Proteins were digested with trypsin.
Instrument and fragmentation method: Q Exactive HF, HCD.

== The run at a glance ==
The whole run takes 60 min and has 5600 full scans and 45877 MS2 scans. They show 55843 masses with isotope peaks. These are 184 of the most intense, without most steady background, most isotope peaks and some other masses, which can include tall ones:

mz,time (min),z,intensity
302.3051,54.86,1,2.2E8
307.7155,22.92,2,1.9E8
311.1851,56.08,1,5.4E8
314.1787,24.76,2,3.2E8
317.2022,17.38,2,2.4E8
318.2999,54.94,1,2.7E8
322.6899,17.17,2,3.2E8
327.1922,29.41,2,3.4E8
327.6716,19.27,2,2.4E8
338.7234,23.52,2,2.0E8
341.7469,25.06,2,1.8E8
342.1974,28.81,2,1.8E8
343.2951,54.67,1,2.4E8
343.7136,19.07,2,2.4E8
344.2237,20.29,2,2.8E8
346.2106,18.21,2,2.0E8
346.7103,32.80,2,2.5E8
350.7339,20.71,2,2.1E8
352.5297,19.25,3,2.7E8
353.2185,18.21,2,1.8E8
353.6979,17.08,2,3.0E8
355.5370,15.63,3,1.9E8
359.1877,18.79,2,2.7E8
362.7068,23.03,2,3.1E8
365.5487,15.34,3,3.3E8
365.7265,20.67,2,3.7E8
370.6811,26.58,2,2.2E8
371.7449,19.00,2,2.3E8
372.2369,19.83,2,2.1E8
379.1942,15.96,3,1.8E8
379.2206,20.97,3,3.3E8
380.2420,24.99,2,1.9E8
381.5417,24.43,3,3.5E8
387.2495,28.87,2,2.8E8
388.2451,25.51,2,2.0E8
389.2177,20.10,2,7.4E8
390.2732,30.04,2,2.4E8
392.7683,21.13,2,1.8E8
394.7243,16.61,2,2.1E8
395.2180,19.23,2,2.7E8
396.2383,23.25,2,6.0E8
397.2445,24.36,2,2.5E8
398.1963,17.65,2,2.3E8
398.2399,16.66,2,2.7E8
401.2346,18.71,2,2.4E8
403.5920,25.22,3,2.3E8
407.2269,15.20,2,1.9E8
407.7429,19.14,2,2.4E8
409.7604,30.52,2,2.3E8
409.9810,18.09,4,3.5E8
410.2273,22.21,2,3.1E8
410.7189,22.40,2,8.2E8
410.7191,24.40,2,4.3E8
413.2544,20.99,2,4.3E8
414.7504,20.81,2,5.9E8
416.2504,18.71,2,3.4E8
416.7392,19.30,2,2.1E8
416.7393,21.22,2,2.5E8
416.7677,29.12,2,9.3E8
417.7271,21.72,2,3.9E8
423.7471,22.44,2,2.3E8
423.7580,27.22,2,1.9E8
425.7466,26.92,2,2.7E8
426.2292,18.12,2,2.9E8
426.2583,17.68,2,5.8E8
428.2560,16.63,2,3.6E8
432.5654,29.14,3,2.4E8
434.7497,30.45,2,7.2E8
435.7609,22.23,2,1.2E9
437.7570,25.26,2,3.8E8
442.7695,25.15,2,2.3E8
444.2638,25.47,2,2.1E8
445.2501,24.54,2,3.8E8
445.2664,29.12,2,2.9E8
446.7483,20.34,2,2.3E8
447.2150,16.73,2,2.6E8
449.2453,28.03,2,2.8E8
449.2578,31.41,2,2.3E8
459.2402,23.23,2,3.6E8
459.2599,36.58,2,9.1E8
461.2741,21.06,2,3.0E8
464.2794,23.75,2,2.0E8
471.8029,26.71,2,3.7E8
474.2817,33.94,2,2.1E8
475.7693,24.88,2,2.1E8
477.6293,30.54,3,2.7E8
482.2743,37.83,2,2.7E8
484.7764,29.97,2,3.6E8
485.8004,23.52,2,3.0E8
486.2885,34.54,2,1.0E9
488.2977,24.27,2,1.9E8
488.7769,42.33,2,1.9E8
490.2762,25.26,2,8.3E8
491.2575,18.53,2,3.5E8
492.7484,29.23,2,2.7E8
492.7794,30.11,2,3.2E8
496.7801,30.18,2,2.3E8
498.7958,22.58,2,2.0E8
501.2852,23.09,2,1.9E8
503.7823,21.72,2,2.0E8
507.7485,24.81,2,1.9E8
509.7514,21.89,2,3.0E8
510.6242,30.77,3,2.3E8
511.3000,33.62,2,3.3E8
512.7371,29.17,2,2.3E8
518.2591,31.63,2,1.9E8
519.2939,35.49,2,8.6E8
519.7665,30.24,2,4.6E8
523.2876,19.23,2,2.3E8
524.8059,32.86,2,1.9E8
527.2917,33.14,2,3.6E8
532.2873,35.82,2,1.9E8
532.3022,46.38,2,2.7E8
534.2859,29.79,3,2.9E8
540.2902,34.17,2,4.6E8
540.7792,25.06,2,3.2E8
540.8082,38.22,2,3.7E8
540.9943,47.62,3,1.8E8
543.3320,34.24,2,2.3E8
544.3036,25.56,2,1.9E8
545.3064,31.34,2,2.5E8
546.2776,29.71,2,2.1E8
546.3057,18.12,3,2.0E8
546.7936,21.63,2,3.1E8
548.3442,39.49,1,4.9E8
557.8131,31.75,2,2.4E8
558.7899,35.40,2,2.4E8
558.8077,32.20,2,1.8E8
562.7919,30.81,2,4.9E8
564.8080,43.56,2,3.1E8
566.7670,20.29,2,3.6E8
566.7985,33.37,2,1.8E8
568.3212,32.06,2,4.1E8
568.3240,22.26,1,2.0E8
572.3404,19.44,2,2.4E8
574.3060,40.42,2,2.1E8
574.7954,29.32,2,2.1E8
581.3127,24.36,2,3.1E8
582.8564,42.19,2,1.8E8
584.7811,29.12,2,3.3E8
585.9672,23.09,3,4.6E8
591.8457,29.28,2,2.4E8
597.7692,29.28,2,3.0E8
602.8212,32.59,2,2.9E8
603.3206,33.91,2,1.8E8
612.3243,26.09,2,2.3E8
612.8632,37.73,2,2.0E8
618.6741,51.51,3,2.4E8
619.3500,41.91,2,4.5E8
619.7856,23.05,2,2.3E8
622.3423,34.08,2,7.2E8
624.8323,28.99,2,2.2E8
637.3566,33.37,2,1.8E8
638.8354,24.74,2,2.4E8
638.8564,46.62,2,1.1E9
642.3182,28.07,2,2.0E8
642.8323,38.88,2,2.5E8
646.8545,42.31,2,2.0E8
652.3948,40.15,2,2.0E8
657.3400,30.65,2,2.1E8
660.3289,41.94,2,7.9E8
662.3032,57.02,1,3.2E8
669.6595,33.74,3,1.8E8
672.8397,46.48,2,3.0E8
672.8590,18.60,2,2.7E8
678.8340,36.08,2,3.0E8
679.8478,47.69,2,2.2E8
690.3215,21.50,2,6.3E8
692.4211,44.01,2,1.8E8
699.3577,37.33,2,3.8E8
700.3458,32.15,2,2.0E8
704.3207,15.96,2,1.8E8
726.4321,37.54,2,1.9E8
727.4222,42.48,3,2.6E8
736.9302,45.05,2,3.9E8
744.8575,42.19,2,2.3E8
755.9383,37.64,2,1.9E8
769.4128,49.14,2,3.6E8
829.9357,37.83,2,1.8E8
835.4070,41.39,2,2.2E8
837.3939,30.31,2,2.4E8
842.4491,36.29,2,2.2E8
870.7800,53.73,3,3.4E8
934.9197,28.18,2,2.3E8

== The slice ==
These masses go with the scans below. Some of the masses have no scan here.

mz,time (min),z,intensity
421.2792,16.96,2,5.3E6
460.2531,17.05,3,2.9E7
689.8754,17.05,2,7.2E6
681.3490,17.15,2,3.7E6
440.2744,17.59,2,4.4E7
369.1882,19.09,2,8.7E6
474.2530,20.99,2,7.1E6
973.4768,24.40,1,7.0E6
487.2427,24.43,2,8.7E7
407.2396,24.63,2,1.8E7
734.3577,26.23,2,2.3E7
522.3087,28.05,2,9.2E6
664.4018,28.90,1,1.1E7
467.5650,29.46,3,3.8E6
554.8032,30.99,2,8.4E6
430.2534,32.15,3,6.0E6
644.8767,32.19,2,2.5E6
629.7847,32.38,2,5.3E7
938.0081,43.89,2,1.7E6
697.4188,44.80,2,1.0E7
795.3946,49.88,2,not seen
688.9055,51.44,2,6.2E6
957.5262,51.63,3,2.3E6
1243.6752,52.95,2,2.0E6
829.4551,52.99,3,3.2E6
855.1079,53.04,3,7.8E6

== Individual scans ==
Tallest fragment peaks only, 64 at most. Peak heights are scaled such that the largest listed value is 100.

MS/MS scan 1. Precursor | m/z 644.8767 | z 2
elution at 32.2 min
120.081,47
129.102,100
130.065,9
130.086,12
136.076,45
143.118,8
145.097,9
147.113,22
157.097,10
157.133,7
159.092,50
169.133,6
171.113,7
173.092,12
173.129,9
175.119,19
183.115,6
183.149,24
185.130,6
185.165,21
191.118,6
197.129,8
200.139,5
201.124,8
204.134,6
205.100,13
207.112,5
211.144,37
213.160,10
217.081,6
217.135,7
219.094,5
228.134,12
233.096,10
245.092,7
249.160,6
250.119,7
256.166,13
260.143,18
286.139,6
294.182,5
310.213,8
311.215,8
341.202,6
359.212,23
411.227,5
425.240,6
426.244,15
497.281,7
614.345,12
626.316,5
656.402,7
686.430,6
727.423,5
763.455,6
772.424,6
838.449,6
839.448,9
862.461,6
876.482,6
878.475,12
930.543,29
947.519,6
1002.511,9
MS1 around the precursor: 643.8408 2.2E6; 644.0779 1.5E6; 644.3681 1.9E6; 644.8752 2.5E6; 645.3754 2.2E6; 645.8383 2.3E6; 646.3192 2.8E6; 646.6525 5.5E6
Sequence: MKVPFGIAQIGK
Reliability: 90%
Other possibilities: none found
Explained peaks: 129.10: y1-H2O+, 120.08: immonium F, 930.54: y9+, 359.21: b3+, 147.11: y1+, 260.14: b2+, 130.09: y1-NH3+, 204.13: y2+, 341.20: b3-H2O+

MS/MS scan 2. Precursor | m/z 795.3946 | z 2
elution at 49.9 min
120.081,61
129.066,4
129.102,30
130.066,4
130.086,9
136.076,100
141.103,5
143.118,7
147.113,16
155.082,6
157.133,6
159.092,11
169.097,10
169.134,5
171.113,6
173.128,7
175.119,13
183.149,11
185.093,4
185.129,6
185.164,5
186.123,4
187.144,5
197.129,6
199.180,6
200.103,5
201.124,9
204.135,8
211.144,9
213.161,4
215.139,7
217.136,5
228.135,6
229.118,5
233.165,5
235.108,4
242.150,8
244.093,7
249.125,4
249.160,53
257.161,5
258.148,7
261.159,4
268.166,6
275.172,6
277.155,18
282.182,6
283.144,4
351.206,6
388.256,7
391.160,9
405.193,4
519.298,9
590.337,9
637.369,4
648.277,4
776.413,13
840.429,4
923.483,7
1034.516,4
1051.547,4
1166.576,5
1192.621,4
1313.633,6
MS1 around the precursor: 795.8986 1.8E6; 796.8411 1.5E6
Sequence: YLFDQFWAMLQK
Reliability: 99%
Other possibilities: none found
Explained peaks: 136.08: immonium Y, 120.08: immonium F, 249.16: a2+, 129.10: y1-H2O+, 277.16: b2+, 147.11: y1+, 776.41: y6+, 159.09: immonium W, 519.30: y4+, 590.34: y5+, 391.16: internal-FDQ, 130.09: y1-NH3+, 242.15: internal-LQ, 388.26: y3+, 258.15: y2-NH3+, 923.48: y7+, 244.09: internal-DQ, 1313.63: y10+, 275.17: y2+, 1166.58: y9+, 233.17: internal-LF-CO, 257.16: y2-H2O+, 261.16: internal-LF, 405.19: internal-FWA, 1051.55: y8+, 1034.52: y8-NH3+

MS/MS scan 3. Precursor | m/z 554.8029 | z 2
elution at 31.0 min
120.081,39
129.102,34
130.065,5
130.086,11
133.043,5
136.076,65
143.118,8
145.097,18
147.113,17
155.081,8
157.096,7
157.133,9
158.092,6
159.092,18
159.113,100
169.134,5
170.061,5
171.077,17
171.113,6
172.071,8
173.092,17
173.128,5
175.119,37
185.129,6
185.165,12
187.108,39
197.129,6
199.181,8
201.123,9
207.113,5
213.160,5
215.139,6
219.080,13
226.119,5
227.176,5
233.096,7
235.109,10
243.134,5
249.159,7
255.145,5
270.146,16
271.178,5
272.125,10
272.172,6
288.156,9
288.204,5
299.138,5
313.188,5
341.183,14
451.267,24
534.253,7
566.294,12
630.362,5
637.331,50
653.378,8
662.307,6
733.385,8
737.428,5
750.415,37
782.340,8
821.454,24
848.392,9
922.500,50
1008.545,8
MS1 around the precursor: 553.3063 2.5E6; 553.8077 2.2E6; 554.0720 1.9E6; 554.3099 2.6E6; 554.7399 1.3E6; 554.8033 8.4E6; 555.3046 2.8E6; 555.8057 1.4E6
Sequence: SVTAIADYIR
Reliability: 99%
Other possibilities: none found
Explained peaks: 159.11: a2+, 136.08: immonium Y, 637.33: y5+, 922.50: y8+, 187.11: b2+, 175.12: y1+, 750.42: y6+, 451.27: y3+, 821.45: y7+, 145.10: internal-TA-CO, 173.09: internal-TA, 270.15: b3-H2O+, 341.18: b4-H2O+, 566.29: y4+, 157.13: internal-AI-CO, 288.16: b3+, 201.12: internal-VT, 155.08: internal-TA-H2O, 733.39: y6-NH3+, 158.09: y1-NH3+, 185.13: internal-AI, 271.18: y2-NH3+, 288.20: y2+, 173.13: internal-VT-CO

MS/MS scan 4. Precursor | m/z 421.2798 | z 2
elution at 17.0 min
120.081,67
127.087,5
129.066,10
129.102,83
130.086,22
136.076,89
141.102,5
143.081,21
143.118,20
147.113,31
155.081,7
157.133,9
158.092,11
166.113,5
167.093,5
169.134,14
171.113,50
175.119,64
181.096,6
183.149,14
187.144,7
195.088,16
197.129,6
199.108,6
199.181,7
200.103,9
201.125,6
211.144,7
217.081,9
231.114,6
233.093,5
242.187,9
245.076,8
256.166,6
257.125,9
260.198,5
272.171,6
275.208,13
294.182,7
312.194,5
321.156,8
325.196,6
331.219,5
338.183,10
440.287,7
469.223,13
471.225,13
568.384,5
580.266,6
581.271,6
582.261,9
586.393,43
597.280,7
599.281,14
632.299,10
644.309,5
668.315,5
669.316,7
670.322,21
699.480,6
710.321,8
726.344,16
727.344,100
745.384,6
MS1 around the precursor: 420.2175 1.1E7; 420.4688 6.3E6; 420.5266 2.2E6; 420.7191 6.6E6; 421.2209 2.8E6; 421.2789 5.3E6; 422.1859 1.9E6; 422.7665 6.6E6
Sequence: AALPTLKK
Reliability: 90%
Other possibilities: none found
Explained peaks: 129.10: y1-H2O+, 586.39: y5+, 147.11: y1+, 130.09: y1-NH3+, 143.08: b2+, 275.21: y2+, 256.17: b3+, 699.48: y6+, 568.38: y5-H2O+

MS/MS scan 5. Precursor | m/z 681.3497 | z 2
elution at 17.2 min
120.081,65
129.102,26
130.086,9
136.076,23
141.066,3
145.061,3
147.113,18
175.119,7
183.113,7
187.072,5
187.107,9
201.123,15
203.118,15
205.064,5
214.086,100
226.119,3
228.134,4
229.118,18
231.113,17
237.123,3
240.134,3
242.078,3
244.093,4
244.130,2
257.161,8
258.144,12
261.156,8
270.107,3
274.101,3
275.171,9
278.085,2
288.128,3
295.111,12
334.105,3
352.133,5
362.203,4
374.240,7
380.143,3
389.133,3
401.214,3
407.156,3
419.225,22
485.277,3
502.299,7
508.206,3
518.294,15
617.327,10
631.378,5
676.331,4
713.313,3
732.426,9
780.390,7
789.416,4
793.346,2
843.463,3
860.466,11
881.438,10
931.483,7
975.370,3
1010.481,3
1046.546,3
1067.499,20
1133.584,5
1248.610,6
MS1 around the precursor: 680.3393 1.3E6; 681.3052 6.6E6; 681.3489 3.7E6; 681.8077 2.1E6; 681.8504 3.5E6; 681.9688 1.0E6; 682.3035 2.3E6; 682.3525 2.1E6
Sequence: IDSGEQTIVGTNK
Reliability: 99%
Other possibilities: none found
Explained peaks: 129.10: y1-H2O+, 419.23: y4+, 147.11: y1+, 229.12: b2+, 201.12: a2+, 518.29: y5+, 258.14: internal-VGT, 130.09: y1-NH3+, 732.43: y7+, 261.16: y2+, 1248.61: y12+, 1133.58: y11+, 631.38: y6+, 362.20: y3+, 1046.55: y10+, 843.46: y8-NH3+, 274.10: internal-SGE, 240.13: internal-VGT-H2O, 401.21: y4-H2O+, 713.31: b7-H2O+, 389.13: internal-DSGE, 244.13: y2-NH3+

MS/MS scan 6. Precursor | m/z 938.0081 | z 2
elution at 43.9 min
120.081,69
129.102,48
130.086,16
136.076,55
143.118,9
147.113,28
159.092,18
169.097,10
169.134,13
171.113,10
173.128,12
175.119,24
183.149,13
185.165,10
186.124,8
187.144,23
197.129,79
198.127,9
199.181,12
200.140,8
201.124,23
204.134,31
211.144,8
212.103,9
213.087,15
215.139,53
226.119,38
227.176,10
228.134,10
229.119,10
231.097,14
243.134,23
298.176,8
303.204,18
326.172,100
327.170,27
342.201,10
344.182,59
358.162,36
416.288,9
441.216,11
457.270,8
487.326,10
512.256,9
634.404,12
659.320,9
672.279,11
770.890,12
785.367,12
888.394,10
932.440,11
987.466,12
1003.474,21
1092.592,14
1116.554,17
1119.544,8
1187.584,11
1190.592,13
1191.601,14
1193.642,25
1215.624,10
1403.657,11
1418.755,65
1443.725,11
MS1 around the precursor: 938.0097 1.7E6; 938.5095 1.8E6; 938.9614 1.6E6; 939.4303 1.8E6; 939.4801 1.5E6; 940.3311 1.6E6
Sequence: ITELPQTSEELFALVGK
Reliability: 99%
Other possibilities: none found
Explained peaks: 326.17: b3-H2O+, 197.13: b2-H2O+, 120.08: immonium F, 1418.76: y13+, 344.18: b3+, 215.14: b2+, 129.10: y1-H2O+, 226.12: internal-PQ, 204.13: y2+, 147.11: y1+, 327.17: internal-PQT, 1193.64: y11+, 243.13: internal-EL, 187.14: a2+, 303.20: y3+, 130.09: y1-NH3+, 213.09: internal-TE-H2O, 1092.59: y10+, 231.10: internal-TE, 183.15: internal-LP-CO, 487.33: y5+, 416.29: y4+, 211.14: internal-LP, 186.12: y2-H2O+, 457.27: b4+

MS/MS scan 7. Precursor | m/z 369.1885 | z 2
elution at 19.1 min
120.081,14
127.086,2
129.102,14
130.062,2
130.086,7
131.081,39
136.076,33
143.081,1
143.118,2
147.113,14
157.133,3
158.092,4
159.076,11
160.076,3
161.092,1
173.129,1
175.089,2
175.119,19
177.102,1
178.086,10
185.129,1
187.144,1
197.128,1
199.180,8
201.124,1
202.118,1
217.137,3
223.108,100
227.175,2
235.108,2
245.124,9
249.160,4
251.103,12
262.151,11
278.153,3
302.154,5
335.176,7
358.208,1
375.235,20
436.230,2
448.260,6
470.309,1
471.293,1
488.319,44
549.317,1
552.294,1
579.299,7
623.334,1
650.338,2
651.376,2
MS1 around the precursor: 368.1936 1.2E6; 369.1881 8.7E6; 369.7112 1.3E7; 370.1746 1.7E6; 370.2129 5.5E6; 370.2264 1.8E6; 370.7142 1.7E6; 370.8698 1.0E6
Sequence: SAMLGMK
Reliability: 99%
Other possibilities: none found
Explained peaks: 131.08: a2+, 147.11: y1+, 129.10: y1-H2O+, 159.08: b2+, 335.18: y3+, 130.09: y1-NH3+, 579.30: y5+, 448.26: y4+, 302.15: internal-MLG, 278.15: y2+, 650.34: y6+

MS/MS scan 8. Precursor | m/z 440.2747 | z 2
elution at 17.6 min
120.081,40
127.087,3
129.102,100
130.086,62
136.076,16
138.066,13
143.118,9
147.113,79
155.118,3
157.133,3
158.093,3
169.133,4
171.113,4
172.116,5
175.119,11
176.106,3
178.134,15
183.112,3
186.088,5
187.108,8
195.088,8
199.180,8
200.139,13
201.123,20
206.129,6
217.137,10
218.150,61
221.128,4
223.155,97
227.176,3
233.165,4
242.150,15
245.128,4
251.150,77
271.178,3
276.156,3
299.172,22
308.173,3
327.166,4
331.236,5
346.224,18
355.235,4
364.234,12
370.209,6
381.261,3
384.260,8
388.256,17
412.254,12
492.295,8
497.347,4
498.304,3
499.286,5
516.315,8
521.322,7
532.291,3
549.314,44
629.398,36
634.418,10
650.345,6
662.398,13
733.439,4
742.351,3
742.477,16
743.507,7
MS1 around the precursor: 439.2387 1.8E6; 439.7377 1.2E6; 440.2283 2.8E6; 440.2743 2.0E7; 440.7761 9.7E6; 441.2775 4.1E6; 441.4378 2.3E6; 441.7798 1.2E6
Sequence: HLLQGIAK
Reliability: 99%
Other possibilities: none found
Explained peaks: 129.10: y1-H2O+, 223.16: a2+, 147.11: y1+, 251.15: b2+, 130.09: y1-NH3+, 218.15: y2+, 549.31: b5+, 629.40: y6+, 299.17: internal-LQG, 201.12: y2-NH3+, 346.22: b3-H2O+, 388.26: y4+, 742.48: y7+, 242.15: internal-LQ, 662.40: b6+, 200.14: y2-H2O+, 364.23: b3+, 412.25: internal-LLQG, 143.12: internal-GI-CO, 199.18: internal-LL-CO, 492.30: b4+, 516.32: y5+, 521.32: a5+, 370.21: internal-QGIA, 499.29: y5-NH3+, 186.09: internal-QG, 331.24: y3+, 171.11: internal-GI, 733.44: b7+, 355.24: internal-LLQ, 532.29: b5-NH3+, 227.18: internal-LL, 158.09: internal-QG-CO

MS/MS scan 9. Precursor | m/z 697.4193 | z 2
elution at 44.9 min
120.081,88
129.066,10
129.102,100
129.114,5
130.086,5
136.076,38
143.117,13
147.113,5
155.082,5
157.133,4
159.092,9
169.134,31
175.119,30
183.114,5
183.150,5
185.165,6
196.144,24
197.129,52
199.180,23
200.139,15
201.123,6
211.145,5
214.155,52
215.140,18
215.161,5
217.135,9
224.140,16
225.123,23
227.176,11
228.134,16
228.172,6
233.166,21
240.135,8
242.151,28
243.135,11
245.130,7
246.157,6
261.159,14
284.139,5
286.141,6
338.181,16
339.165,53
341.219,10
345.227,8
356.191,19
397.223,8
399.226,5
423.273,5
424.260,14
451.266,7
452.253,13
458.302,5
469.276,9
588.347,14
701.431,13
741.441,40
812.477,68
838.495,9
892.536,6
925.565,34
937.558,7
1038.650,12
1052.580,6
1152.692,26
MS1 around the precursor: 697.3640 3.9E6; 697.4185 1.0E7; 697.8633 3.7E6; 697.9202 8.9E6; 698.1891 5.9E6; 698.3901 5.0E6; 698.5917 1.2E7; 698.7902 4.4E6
Sequence: QLNLIAPWIVAR
Reliability: 99%
Other possibilities: none found
Explained peaks: 812.48: y7+, 339.17: b3-NH3+, 214.16: a2+, 741.44: y6+, 925.57: y8+, 175.12: y1+, 242.15: b2+, 1152.69: y10+, 199.18: internal-LI-CO, 225.12: b2-NH3+, 356.19: b3+, 338.18: b3-H2O+, 228.13: internal-LN, 224.14: b2-H2O+, 200.14: internal-LN-CO, 452.25: b4-NH3+, 1038.65: y9+, 227.18: internal-LI, 341.22: internal-LNL, 469.28: b4+, 159.09: immonium W, 345.23: y3+, 397.22: internal-PWI, 451.27: b4-H2O+, 246.16: y2+, 129.11: immonium R, 284.14: internal-PW

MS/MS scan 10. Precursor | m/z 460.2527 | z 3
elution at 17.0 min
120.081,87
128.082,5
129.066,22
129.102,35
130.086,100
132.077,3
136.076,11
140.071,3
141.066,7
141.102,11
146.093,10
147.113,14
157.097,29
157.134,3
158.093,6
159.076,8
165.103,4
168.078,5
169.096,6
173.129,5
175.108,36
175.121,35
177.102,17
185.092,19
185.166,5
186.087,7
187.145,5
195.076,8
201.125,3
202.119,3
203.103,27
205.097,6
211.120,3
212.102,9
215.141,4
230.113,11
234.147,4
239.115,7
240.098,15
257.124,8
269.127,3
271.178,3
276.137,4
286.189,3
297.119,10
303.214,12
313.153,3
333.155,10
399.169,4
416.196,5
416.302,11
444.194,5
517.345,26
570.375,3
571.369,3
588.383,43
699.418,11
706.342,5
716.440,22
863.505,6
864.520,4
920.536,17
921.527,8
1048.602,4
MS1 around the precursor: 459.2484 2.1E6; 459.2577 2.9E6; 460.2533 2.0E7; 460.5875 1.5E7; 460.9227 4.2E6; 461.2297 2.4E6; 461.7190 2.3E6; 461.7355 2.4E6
Sequence: TTQQGFQATLKR
Reliability: 99%
Other possibilities: none found
Explained peaks: 120.08: immonium F, 588.38: y5+, 175.11: a2+, 175.12: y1+, 203.10: b2+, 517.35: y4+, 716.44: y6+, 185.09: b2-H2O+, 177.10: internal-GF-CO, 920.54: y8+, 303.21: y2+, 230.11: internal-TQ, 416.30: y3+, 699.42: y6-NH3+, 333.16: internal-QGF, 212.10: internal-TQ-H2O, 257.12: internal-QQ, 186.09: internal-QG, 205.10: internal-GF, 863.51: y7+, 158.09: y1-NH3+, 187.15: internal-TL-CO, 215.14: internal-TL, 1048.60: y9+, 313.15: b3-H2O+, 286.19: y2-NH3+, 202.12: internal-TQ-CO, 570.38: y5-H2O+

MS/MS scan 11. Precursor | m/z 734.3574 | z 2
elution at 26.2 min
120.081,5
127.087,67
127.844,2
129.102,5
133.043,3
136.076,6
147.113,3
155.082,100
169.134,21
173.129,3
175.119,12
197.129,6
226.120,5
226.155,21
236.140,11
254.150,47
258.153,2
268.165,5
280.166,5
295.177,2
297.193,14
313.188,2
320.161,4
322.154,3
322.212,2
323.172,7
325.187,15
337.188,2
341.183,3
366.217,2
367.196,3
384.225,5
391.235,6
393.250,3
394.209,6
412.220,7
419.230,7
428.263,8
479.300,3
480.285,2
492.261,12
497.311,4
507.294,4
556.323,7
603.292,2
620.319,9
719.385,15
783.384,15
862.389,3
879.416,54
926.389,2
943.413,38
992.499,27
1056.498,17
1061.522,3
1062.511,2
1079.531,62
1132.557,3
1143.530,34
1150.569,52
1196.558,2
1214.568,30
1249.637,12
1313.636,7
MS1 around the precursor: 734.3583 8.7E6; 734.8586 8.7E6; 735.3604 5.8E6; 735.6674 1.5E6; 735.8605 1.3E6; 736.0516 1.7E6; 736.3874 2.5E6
Sequence: GPVASIC(cam)YQGLM(ox)R
Reliability: 99%
Other possibilities: none found
Explained peaks: 155.08: b2+, 127.09: a2+, 1079.53: y9-CH4SO+, 879.42: y7-CH4SO+, 1150.57: y10-CH4SO+, 254.15: b3+, 943.41: y7+, 1143.53: y9+, 1214.57: y10+, 992.50: y8-CH4SO+, 169.13: internal-PV-CO, 226.16: a3+, 1056.50: y8+, 325.19: b4+, 783.38: y6+, 719.39: y6-CH4SO+, 297.19: a4+, 175.12: y1+, 492.26: y4+, 1249.64: y11-CH4SO+, 236.14: b3-H2O+, 620.32: y5+, 428.26: y4-CH4SO+, 412.22: b5+, 1313.64: y11+, 556.32: y5-CH4SO+, 136.08: immonium Y, 197.13: internal-PV, 394.21: b5-H2O+, 268.17: internal-PVA, 384.23: a5+, 507.29: b6-H2O+, 133.04: immonium C(cam), 322.15: y2+, 1196.56: y10-H2O+, 603.29: y5-NH3+, 926.39: y7-NH3+

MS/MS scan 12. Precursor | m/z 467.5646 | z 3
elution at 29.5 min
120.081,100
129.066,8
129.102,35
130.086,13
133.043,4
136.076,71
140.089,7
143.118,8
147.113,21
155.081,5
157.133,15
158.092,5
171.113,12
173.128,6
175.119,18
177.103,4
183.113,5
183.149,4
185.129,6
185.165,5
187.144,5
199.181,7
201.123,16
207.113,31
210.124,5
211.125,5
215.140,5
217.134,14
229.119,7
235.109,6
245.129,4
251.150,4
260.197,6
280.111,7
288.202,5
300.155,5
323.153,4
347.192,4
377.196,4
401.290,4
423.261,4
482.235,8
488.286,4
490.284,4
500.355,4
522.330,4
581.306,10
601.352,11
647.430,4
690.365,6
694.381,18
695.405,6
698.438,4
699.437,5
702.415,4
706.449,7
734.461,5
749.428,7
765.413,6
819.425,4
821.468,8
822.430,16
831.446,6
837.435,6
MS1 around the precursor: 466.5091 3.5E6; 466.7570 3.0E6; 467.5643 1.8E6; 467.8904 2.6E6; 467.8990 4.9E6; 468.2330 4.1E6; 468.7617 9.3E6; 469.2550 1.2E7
Sequence: VC(cam)FYHLVYSGR
Reliability: 98%
Other possibilities: none found
Explained peaks: 120.08: immonium F, 136.08: immonium Y, 694.38: y6+, 175.12: y1+, 581.31: y5+, 482.24: y4+, 831.45: y7+, 158.09: y1-NH3+, 133.04: immonium C(cam)

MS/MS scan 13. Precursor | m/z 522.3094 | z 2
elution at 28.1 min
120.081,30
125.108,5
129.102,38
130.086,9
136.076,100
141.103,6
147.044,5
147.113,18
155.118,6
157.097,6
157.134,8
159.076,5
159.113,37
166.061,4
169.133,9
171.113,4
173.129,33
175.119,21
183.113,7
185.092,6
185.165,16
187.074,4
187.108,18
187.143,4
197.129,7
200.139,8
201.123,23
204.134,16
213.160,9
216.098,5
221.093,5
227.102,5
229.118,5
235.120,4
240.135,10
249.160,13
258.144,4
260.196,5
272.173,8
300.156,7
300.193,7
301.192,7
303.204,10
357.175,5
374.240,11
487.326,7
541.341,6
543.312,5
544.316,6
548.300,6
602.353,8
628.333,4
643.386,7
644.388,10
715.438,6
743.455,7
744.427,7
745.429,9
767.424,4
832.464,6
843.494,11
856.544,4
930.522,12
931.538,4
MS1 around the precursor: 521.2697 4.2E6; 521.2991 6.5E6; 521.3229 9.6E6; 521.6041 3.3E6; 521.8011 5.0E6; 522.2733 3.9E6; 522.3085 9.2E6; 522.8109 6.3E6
Sequence: ISQLEVLNK
Reliability: 95%
Other possibilities: none found
Explained peaks: 129.10: y1-H2O+, 173.13: a2+, 201.12: b2+, 147.11: y1+, 930.52: y8+, 843.49: y7+, 374.24: y3+, 130.09: y1-NH3+, 602.35: y5+, 183.11: b2-H2O+, 715.44: y6+

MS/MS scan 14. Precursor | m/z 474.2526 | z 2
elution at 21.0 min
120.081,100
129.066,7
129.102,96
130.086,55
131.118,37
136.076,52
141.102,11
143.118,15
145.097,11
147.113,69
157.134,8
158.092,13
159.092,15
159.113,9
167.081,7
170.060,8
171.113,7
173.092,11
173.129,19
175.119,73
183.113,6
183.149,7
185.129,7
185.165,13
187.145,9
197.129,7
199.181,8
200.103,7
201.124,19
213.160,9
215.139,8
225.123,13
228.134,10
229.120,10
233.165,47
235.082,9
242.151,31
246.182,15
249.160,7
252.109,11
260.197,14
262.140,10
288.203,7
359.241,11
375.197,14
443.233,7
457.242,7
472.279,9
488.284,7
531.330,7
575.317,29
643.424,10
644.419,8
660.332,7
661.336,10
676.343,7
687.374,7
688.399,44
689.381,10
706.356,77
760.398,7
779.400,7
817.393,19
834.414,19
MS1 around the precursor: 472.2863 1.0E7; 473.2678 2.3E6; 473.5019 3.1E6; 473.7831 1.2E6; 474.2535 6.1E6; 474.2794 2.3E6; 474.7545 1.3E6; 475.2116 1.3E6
Sequence: IQMSIAER
Reliability: 95%
Other possibilities: none found
Explained peaks: 706.36: y6+, 175.12: y1+, 242.15: b2+, 575.32: y5+, 817.39: y7-NH3+, 834.41: y7+, 375.20: y3+, 225.12: b2-NH3+, 158.09: y1-NH3+, 488.28: y4+

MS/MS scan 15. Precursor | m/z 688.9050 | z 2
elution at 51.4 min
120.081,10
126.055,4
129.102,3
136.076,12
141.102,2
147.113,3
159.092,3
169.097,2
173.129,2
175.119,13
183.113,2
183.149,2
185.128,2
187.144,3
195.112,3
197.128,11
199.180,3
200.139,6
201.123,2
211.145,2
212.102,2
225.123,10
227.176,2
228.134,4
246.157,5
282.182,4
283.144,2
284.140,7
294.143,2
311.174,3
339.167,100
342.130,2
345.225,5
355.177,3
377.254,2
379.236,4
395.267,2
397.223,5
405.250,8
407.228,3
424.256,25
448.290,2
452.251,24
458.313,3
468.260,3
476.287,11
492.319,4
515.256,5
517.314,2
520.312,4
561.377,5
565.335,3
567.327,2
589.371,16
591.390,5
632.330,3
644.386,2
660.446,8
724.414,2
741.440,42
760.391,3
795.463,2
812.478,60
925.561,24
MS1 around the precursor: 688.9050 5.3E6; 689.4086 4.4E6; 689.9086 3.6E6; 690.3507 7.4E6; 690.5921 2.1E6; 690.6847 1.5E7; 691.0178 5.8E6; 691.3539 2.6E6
Relative to scan 9, the neutral mass is about 17.03 Da lighter. Shared peaks include scan 9's y1+, y2+, y3+, y6+, y7+ and y8+. Moved by the same mass: scan 9's b2+ to 225.12, b3+ to 339.17, b4+ to 452.25.
Sequence: (pyro)-QLNLIAPWIVAR
Reliability: 99%
Other possibilities: none found
Explained peaks: 339.17: b3+, 812.48: y7+, 741.44: y6+, 424.26: a4+, 452.25: b4+, 925.56: y8+, 175.12: y1+, 197.13: a2+, 225.12: b2+, 284.14: internal-PW, 200.14: internal-LN-CO, 345.23: y3+, 246.16: y2+, 397.22: internal-PWI, 228.13: internal-LN, 282.18: internal-IAP, 565.34: b5+, 468.26: internal-IAPW, 199.18: internal-LI-CO, 458.31: y4+, 159.09: immonium W, 311.17: a3+, 355.18: internal-APW, 169.10: internal-AP, 395.27: internal-LIAP, 185.13: internal-IA, 644.39: y5+, 227.18: internal-LI, 141.10: internal-AP-CO, 567.33: internal-PWIVA, 724.41: y6-NH3+

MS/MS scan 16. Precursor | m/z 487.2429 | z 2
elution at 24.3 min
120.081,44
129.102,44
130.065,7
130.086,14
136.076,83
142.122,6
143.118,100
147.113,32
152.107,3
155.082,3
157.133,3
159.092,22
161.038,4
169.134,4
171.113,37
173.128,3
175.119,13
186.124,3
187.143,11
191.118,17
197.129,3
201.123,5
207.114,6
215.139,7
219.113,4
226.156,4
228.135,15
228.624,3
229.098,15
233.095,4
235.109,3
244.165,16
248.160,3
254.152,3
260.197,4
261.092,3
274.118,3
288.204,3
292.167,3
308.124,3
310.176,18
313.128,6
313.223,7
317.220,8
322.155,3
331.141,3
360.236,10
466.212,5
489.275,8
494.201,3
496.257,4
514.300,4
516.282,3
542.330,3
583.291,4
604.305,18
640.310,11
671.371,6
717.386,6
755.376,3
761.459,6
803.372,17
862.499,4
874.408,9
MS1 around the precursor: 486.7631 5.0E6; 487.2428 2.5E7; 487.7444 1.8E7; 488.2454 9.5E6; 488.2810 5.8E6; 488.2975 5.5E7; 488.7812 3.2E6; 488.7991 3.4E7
Sequence: VAYGSWYK
Reliability: 99%
Other possibilities: none found
Explained peaks: 143.12: a2+, 136.08: immonium Y, 129.10: y1-H2O+, 171.11: b2+, 147.11: y1+, 159.09: immonium W, 310.18: y2+, 803.37: y6+, 130.09: y1-NH3+, 640.31: y5+, 874.41: y7+, 313.13: internal-GSW-H2O, 207.11: internal-AY-CO, 496.26: y3+, 583.29: y4+, 308.12: internal-YGS, 274.12: internal-SW, 331.14: internal-GSW, 235.11: internal-AY, 494.20: internal-YGSW, 292.17: y2-H2O+

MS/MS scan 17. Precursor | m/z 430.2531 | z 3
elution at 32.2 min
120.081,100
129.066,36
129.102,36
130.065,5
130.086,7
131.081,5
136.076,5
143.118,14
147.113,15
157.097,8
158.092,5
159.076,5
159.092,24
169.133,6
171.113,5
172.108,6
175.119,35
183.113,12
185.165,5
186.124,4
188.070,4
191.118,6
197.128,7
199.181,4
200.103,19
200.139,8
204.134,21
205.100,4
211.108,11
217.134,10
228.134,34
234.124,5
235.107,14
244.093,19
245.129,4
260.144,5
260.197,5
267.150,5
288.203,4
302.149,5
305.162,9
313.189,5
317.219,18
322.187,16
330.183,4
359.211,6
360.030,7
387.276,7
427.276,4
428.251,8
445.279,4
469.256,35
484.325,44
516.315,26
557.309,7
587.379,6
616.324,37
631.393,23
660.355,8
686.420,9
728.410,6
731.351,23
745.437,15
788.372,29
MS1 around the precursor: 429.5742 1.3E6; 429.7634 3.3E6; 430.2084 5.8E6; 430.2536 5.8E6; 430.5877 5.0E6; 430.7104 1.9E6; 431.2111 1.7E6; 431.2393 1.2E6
The same neutral mass as scan 1, in a different charge state and at about the same time. The peaks in common include that scan's b2+, b3+, y1+ and y2+.
Sequence: MKVPFGIAQIGK
Reliability: 99%
Other possibilities: none found
Explained peaks: 120.08: immonium F, 129.10: y1-H2O+, 516.32: y5+, 204.13: y2+, 317.22: y3+, 147.11: y1+, 686.42: y7+, 660.36: b6+, 428.25: y4-NH3+, 130.09: y1-NH3+, 359.21: b3+, 313.19: internal-IAQ, 302.15: internal-PFG, 260.14: b2+, 186.12: y2-H2O+, 445.28: y4+

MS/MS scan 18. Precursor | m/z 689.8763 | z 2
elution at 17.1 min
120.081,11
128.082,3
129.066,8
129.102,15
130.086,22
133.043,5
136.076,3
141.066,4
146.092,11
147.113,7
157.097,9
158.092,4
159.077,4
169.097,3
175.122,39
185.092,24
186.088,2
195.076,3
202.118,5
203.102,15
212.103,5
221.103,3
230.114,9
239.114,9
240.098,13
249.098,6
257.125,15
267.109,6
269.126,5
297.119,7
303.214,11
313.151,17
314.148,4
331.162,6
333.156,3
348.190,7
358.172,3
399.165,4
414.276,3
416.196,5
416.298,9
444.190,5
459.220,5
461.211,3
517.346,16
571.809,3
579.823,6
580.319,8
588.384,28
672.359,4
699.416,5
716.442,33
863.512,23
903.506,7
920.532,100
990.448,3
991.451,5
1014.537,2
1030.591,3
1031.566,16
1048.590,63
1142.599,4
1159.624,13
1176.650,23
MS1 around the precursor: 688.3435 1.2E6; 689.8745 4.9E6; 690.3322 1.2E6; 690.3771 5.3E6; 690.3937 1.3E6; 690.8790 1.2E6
The same neutral mass as scan 10, at another charge and at about the same time. Shared peaks include scan 10's y2+, y3+, y4+, y5+, y6+, y7+, y8+ and y9+.
Sequence: TTQQGFQATLKR
Reliability: 99%
Other possibilities: none found
Explained peaks: 920.53: y8+, 1048.59: y9+, 716.44: y6+, 588.38: y5+, 185.09: b2-H2O+, 1176.65: y10+, 863.51: y7+, 313.15: b3-H2O+, 1031.57: y9-NH3+, 517.35: y4+, 203.10: b2+, 257.13: internal-QQ, 1159.62: y10-NH3+, 303.21: y2+, 120.08: immonium F, 416.30: y3+, 230.11: internal-TQ, 580.32: y10-NH3++, 903.51: y8-NH3+, 331.16: b3+, 579.82: y10-H2O++, 212.10: internal-TQ-H2O, 699.42: y6-NH3+, 459.22: b4+, 202.12: internal-TQ-CO, 158.09: y1-NH3+, 314.15: internal-QQG, 333.16: internal-QGF, 358.17: internal-TQQ, 186.09: internal-QG

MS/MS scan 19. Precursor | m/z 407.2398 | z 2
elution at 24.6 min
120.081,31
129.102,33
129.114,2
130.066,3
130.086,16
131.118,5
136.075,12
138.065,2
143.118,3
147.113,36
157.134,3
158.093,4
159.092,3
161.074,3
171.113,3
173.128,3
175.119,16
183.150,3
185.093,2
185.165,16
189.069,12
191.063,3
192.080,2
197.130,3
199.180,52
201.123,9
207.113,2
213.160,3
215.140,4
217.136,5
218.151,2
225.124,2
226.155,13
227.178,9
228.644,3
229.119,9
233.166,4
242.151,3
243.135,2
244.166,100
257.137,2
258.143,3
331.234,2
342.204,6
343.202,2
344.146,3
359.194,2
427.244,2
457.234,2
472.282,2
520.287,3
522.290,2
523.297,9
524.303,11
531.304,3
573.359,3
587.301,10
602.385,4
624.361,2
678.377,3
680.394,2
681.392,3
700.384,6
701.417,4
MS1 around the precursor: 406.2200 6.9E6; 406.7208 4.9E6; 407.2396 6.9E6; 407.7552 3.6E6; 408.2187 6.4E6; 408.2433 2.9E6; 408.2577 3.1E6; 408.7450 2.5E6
Sequence: LLDIDPK
Reliability: 45%
Other possibilities: LIDIDPK - 45%; anything else - 10%
The sequence fits with Ile and with Leu.
Explained peaks, taking the likeliest candidate: 244.17: y2+, 199.18: a2+, 147.11: y1+, 129.10: y1-H2O+, 130.09: y1-NH3+, 226.16: y2-H2O+, 587.30: y5+, 229.12: internal-LD, 227.18: b2+, 201.12: internal-LD-CO, 342.20: b3+, 700.38: y6+, 344.15: internal-DID, 359.19: y3+, 472.28: y4+

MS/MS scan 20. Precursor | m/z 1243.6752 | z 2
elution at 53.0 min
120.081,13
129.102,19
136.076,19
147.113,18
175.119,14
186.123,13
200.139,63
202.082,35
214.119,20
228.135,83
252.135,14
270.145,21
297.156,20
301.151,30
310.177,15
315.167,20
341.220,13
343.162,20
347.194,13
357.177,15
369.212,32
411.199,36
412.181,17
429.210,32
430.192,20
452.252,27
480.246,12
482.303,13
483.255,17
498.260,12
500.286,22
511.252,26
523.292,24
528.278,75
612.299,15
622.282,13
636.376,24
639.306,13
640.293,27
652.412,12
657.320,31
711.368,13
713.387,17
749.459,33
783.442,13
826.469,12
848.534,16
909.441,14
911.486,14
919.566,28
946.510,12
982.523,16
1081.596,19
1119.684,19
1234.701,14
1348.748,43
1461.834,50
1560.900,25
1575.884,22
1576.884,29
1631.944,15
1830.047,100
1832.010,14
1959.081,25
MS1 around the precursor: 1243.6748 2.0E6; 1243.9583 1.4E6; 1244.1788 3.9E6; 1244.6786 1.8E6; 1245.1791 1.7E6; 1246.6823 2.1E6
Sequence: NLSNVEPTAVINDTVAVLLAAAYK
Reliability: 99%
Other possibilities: none found
Explained peaks: 1830.05: y18+, 228.14: b2+, 528.28: b5+, 200.14: a2+, 1461.83: y14+, 1348.75: y13+, 411.20: b4-H2O+, 202.08: internal-SN, 749.46: y7+, 369.21: internal-PTAV, 429.21: b4+, 657.32: b6+, 301.15: internal-SNV, 919.57: y9+, 452.25: y4+, 640.29: b6-NH3+, 511.25: b5-NH3+, 1560.90: y15+, 1959.08: y19+, 523.29: y5+, 636.38: y6+, 500.29: a5+, 270.15: internal-PTA, 315.17: b3+, 343.16: internal-NVE, 214.12: internal-NV, 430.19: internal-SNVE, 297.16: b3-H2O+, 1119.68: y11+, 136.08: immonium Y, 129.10: y1-H2O+, 147.11: y1+, 412.18: b4-NH3+, 848.53: y8+, 1631.94: y16+, 310.18: y2+, 1234.70: y12+, 252.14: internal-PTA-H2O, 909.44: b9-NH3+, 482.30: internal-PTAVI, 186.12: internal-NV-CO, 639.31: b6-H2O+

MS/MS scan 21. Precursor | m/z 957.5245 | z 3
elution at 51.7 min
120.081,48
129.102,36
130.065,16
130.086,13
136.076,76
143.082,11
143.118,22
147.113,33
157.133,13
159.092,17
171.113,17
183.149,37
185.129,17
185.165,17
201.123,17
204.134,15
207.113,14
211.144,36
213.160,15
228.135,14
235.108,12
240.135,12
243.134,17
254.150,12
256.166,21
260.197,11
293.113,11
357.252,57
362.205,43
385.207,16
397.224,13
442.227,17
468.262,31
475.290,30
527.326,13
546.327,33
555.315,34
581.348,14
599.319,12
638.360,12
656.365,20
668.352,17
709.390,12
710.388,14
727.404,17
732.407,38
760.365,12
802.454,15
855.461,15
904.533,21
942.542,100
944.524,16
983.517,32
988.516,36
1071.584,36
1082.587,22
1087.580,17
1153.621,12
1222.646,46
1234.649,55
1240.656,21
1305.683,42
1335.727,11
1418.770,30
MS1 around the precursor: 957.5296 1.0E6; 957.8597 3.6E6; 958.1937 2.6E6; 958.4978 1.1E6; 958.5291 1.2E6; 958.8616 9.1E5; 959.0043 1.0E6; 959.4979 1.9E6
Sequence: AALEGLTAQQVASLVIAYEPIWAIGTGK
Reliability: 99%
Other possibilities: none found
Explained peaks: 942.54: y9+, 136.08: immonium Y, 1234.65: y11+, 1222.65: b13-H2O+, 362.21: y4+, 1305.68: y12+, 732.41: y7+, 183.15: internal-PI-CO, 211.14: internal-PI, 1071.58: y10+, 129.10: y1-H2O+, 555.32: b6+, 546.33: y6+, 147.11: y1+, 983.52: b10+, 468.26: internal-PIWA, 475.29: y5+, 1418.77: y13+, 1082.59: b11+, 143.12: internal-GL-CO, 1240.66: b13+, 256.17: b3+, 656.37: b7+, 727.40: b8+, 171.11: internal-GL, 442.23: b5+, 185.13: internal-AL, 185.17: internal-LV-CO, 201.12: internal-SL, 243.13: internal-LE, 159.09: immonium W, 944.52: y18++, 385.21: b4+, 855.46: b9+, 213.16: internal-LV, 204.13: y2+, 581.35: internal-PIWAI, 228.14: internal-QV, 207.11: internal-AY-CO, 157.13: internal-AL-CO, 130.09: y1-NH3+, 397.22: internal-PIW, 1153.62: b12+, 235.11: internal-AY, 638.36: b7-H2O+, 709.39: b8-H2O+, 143.08: b2+, 1335.73: b14-H2O+, 293.11: internal-YE

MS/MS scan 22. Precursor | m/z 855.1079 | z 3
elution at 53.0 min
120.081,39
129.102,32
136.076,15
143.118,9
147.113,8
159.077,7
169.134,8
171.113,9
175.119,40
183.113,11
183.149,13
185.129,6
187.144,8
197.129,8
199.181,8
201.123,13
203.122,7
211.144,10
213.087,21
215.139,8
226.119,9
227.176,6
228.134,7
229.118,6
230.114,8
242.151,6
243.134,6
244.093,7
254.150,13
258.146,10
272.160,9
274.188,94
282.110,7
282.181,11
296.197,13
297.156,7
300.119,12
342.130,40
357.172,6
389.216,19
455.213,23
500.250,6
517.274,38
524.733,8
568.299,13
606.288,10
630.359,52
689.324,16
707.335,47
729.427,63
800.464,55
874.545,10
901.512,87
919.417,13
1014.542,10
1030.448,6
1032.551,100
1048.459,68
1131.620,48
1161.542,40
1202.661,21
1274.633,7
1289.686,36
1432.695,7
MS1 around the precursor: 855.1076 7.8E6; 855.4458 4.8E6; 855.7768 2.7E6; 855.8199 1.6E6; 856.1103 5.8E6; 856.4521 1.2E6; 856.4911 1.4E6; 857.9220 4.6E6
Sequence: GGFKDTTPDELLSAVMTAVLQDVR
Reliability: 99%
Other possibilities: none found
Explained peaks: 1032.55: y9+, 274.19: y2+, 901.51: y8+, 1048.46: b10+, 729.43: y6+, 800.46: y7+, 630.36: y5+, 1131.62: y10+, 707.34: b7+, 342.13: internal-PDE, 1161.54: b11+, 175.12: y1+, 120.08: immonium F, 517.27: y4+, 1289.69: y12+, 455.21: internal-PDEL, 1202.66: y11+, 213.09: internal-PD, 389.22: y3+, 689.32: b7-H2O+, 201.12: internal-LS, 919.42: b9+, 568.30: internal-PDELL, 254.15: internal-LSA-H2O, 183.11: internal-LS-H2O, 606.29: b6+, 258.15: internal-SAV, 1014.54: y9-H2O+, 143.12: internal-AV-CO, 171.11: internal-AV, 272.16: internal-LSA, 524.73: b10++, 199.18: internal-LL-CO, 215.14: internal-EL-CO, 159.08: internal-SA, 244.09: internal-QD, 1274.63: b12+, 1432.70: b14+, 1030.45: b10-H2O+, 243.13: internal-EL, 242.15: internal-LQ, 500.25: y4-NH3+, 227.18: internal-LL

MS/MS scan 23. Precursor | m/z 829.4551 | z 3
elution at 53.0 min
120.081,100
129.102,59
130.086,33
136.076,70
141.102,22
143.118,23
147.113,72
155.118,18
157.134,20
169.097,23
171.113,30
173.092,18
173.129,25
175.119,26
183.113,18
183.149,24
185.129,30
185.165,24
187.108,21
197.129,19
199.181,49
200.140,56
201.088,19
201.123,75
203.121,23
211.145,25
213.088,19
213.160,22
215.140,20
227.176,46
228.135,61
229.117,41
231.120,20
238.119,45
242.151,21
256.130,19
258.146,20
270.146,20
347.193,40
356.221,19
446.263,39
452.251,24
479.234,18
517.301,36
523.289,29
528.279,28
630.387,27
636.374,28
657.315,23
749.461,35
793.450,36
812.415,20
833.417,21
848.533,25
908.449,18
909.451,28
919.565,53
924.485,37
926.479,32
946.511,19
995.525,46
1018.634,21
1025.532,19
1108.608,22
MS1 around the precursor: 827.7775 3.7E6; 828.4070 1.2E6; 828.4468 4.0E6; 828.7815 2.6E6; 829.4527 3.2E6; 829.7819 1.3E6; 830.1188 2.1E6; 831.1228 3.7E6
The same neutral mass as scan 20, in a different charge state and at about the same time. The peaks in common include that scan's b6+, y1+, y4+, y5+, y6+, y7+, y8+ and y9+.
Sequence: NLSNVEPTAVINDTVAVLLAAAYK
Reliability: 99%
Other possibilities: none found
Explained peaks: 147.11: y1+, 136.08: immonium Y, 228.14: b2+, 129.10: y1-H2O+, 200.14: a2+, 919.57: y9+, 749.46: y7+, 130.09: y1-NH3+, 523.29: y5+, 528.28: b5+, 636.37: y6+, 848.53: y8+, 452.25: y4+, 657.32: b6+, 1018.63: y10+, 270.15: internal-PTA, 1025.53: b10+, 908.45: b9-H2O+

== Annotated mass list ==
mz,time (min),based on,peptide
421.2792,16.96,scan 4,AALPTLKK
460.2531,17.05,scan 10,TTQQGFQATLKR
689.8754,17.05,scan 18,TTQQGFQATLKR
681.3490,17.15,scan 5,IDSGEQTIVGTNK
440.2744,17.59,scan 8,HLLQGIAK
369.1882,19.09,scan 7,SAMLGMK
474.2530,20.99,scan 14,IQMSIAER
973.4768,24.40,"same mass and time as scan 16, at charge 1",VAYGSWYK
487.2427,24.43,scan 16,VAYGSWYK
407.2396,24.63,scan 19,LLDIDPK (I or L uncertain)
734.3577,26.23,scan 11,GPVASIC(cam)YQGLM(ox)R
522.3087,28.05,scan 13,ISQLEVLNK
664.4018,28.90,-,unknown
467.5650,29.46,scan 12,VC(cam)FYHLVYSGR
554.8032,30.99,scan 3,SVTAIADYIR
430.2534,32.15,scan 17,MKVPFGIAQIGK
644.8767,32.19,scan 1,MKVPFGIAQIGK
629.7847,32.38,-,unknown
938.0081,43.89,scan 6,ITELPQTSEELFALVGK
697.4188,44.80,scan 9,QLNLIAPWIVAR
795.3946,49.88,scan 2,YLFDQFWAMLQK
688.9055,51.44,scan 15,(pyro)-QLNLIAPWIVAR
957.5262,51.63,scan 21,AALEGLTAQQVASLVIAYEPIWAIGTGK
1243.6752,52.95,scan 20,NLSNVEPTAVINDTVAVLLAAAYK
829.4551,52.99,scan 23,NLSNVEPTAVINDTVAVLLAAAYK
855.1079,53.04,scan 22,GGFKDTTPDELLSAVMTAVLQDVR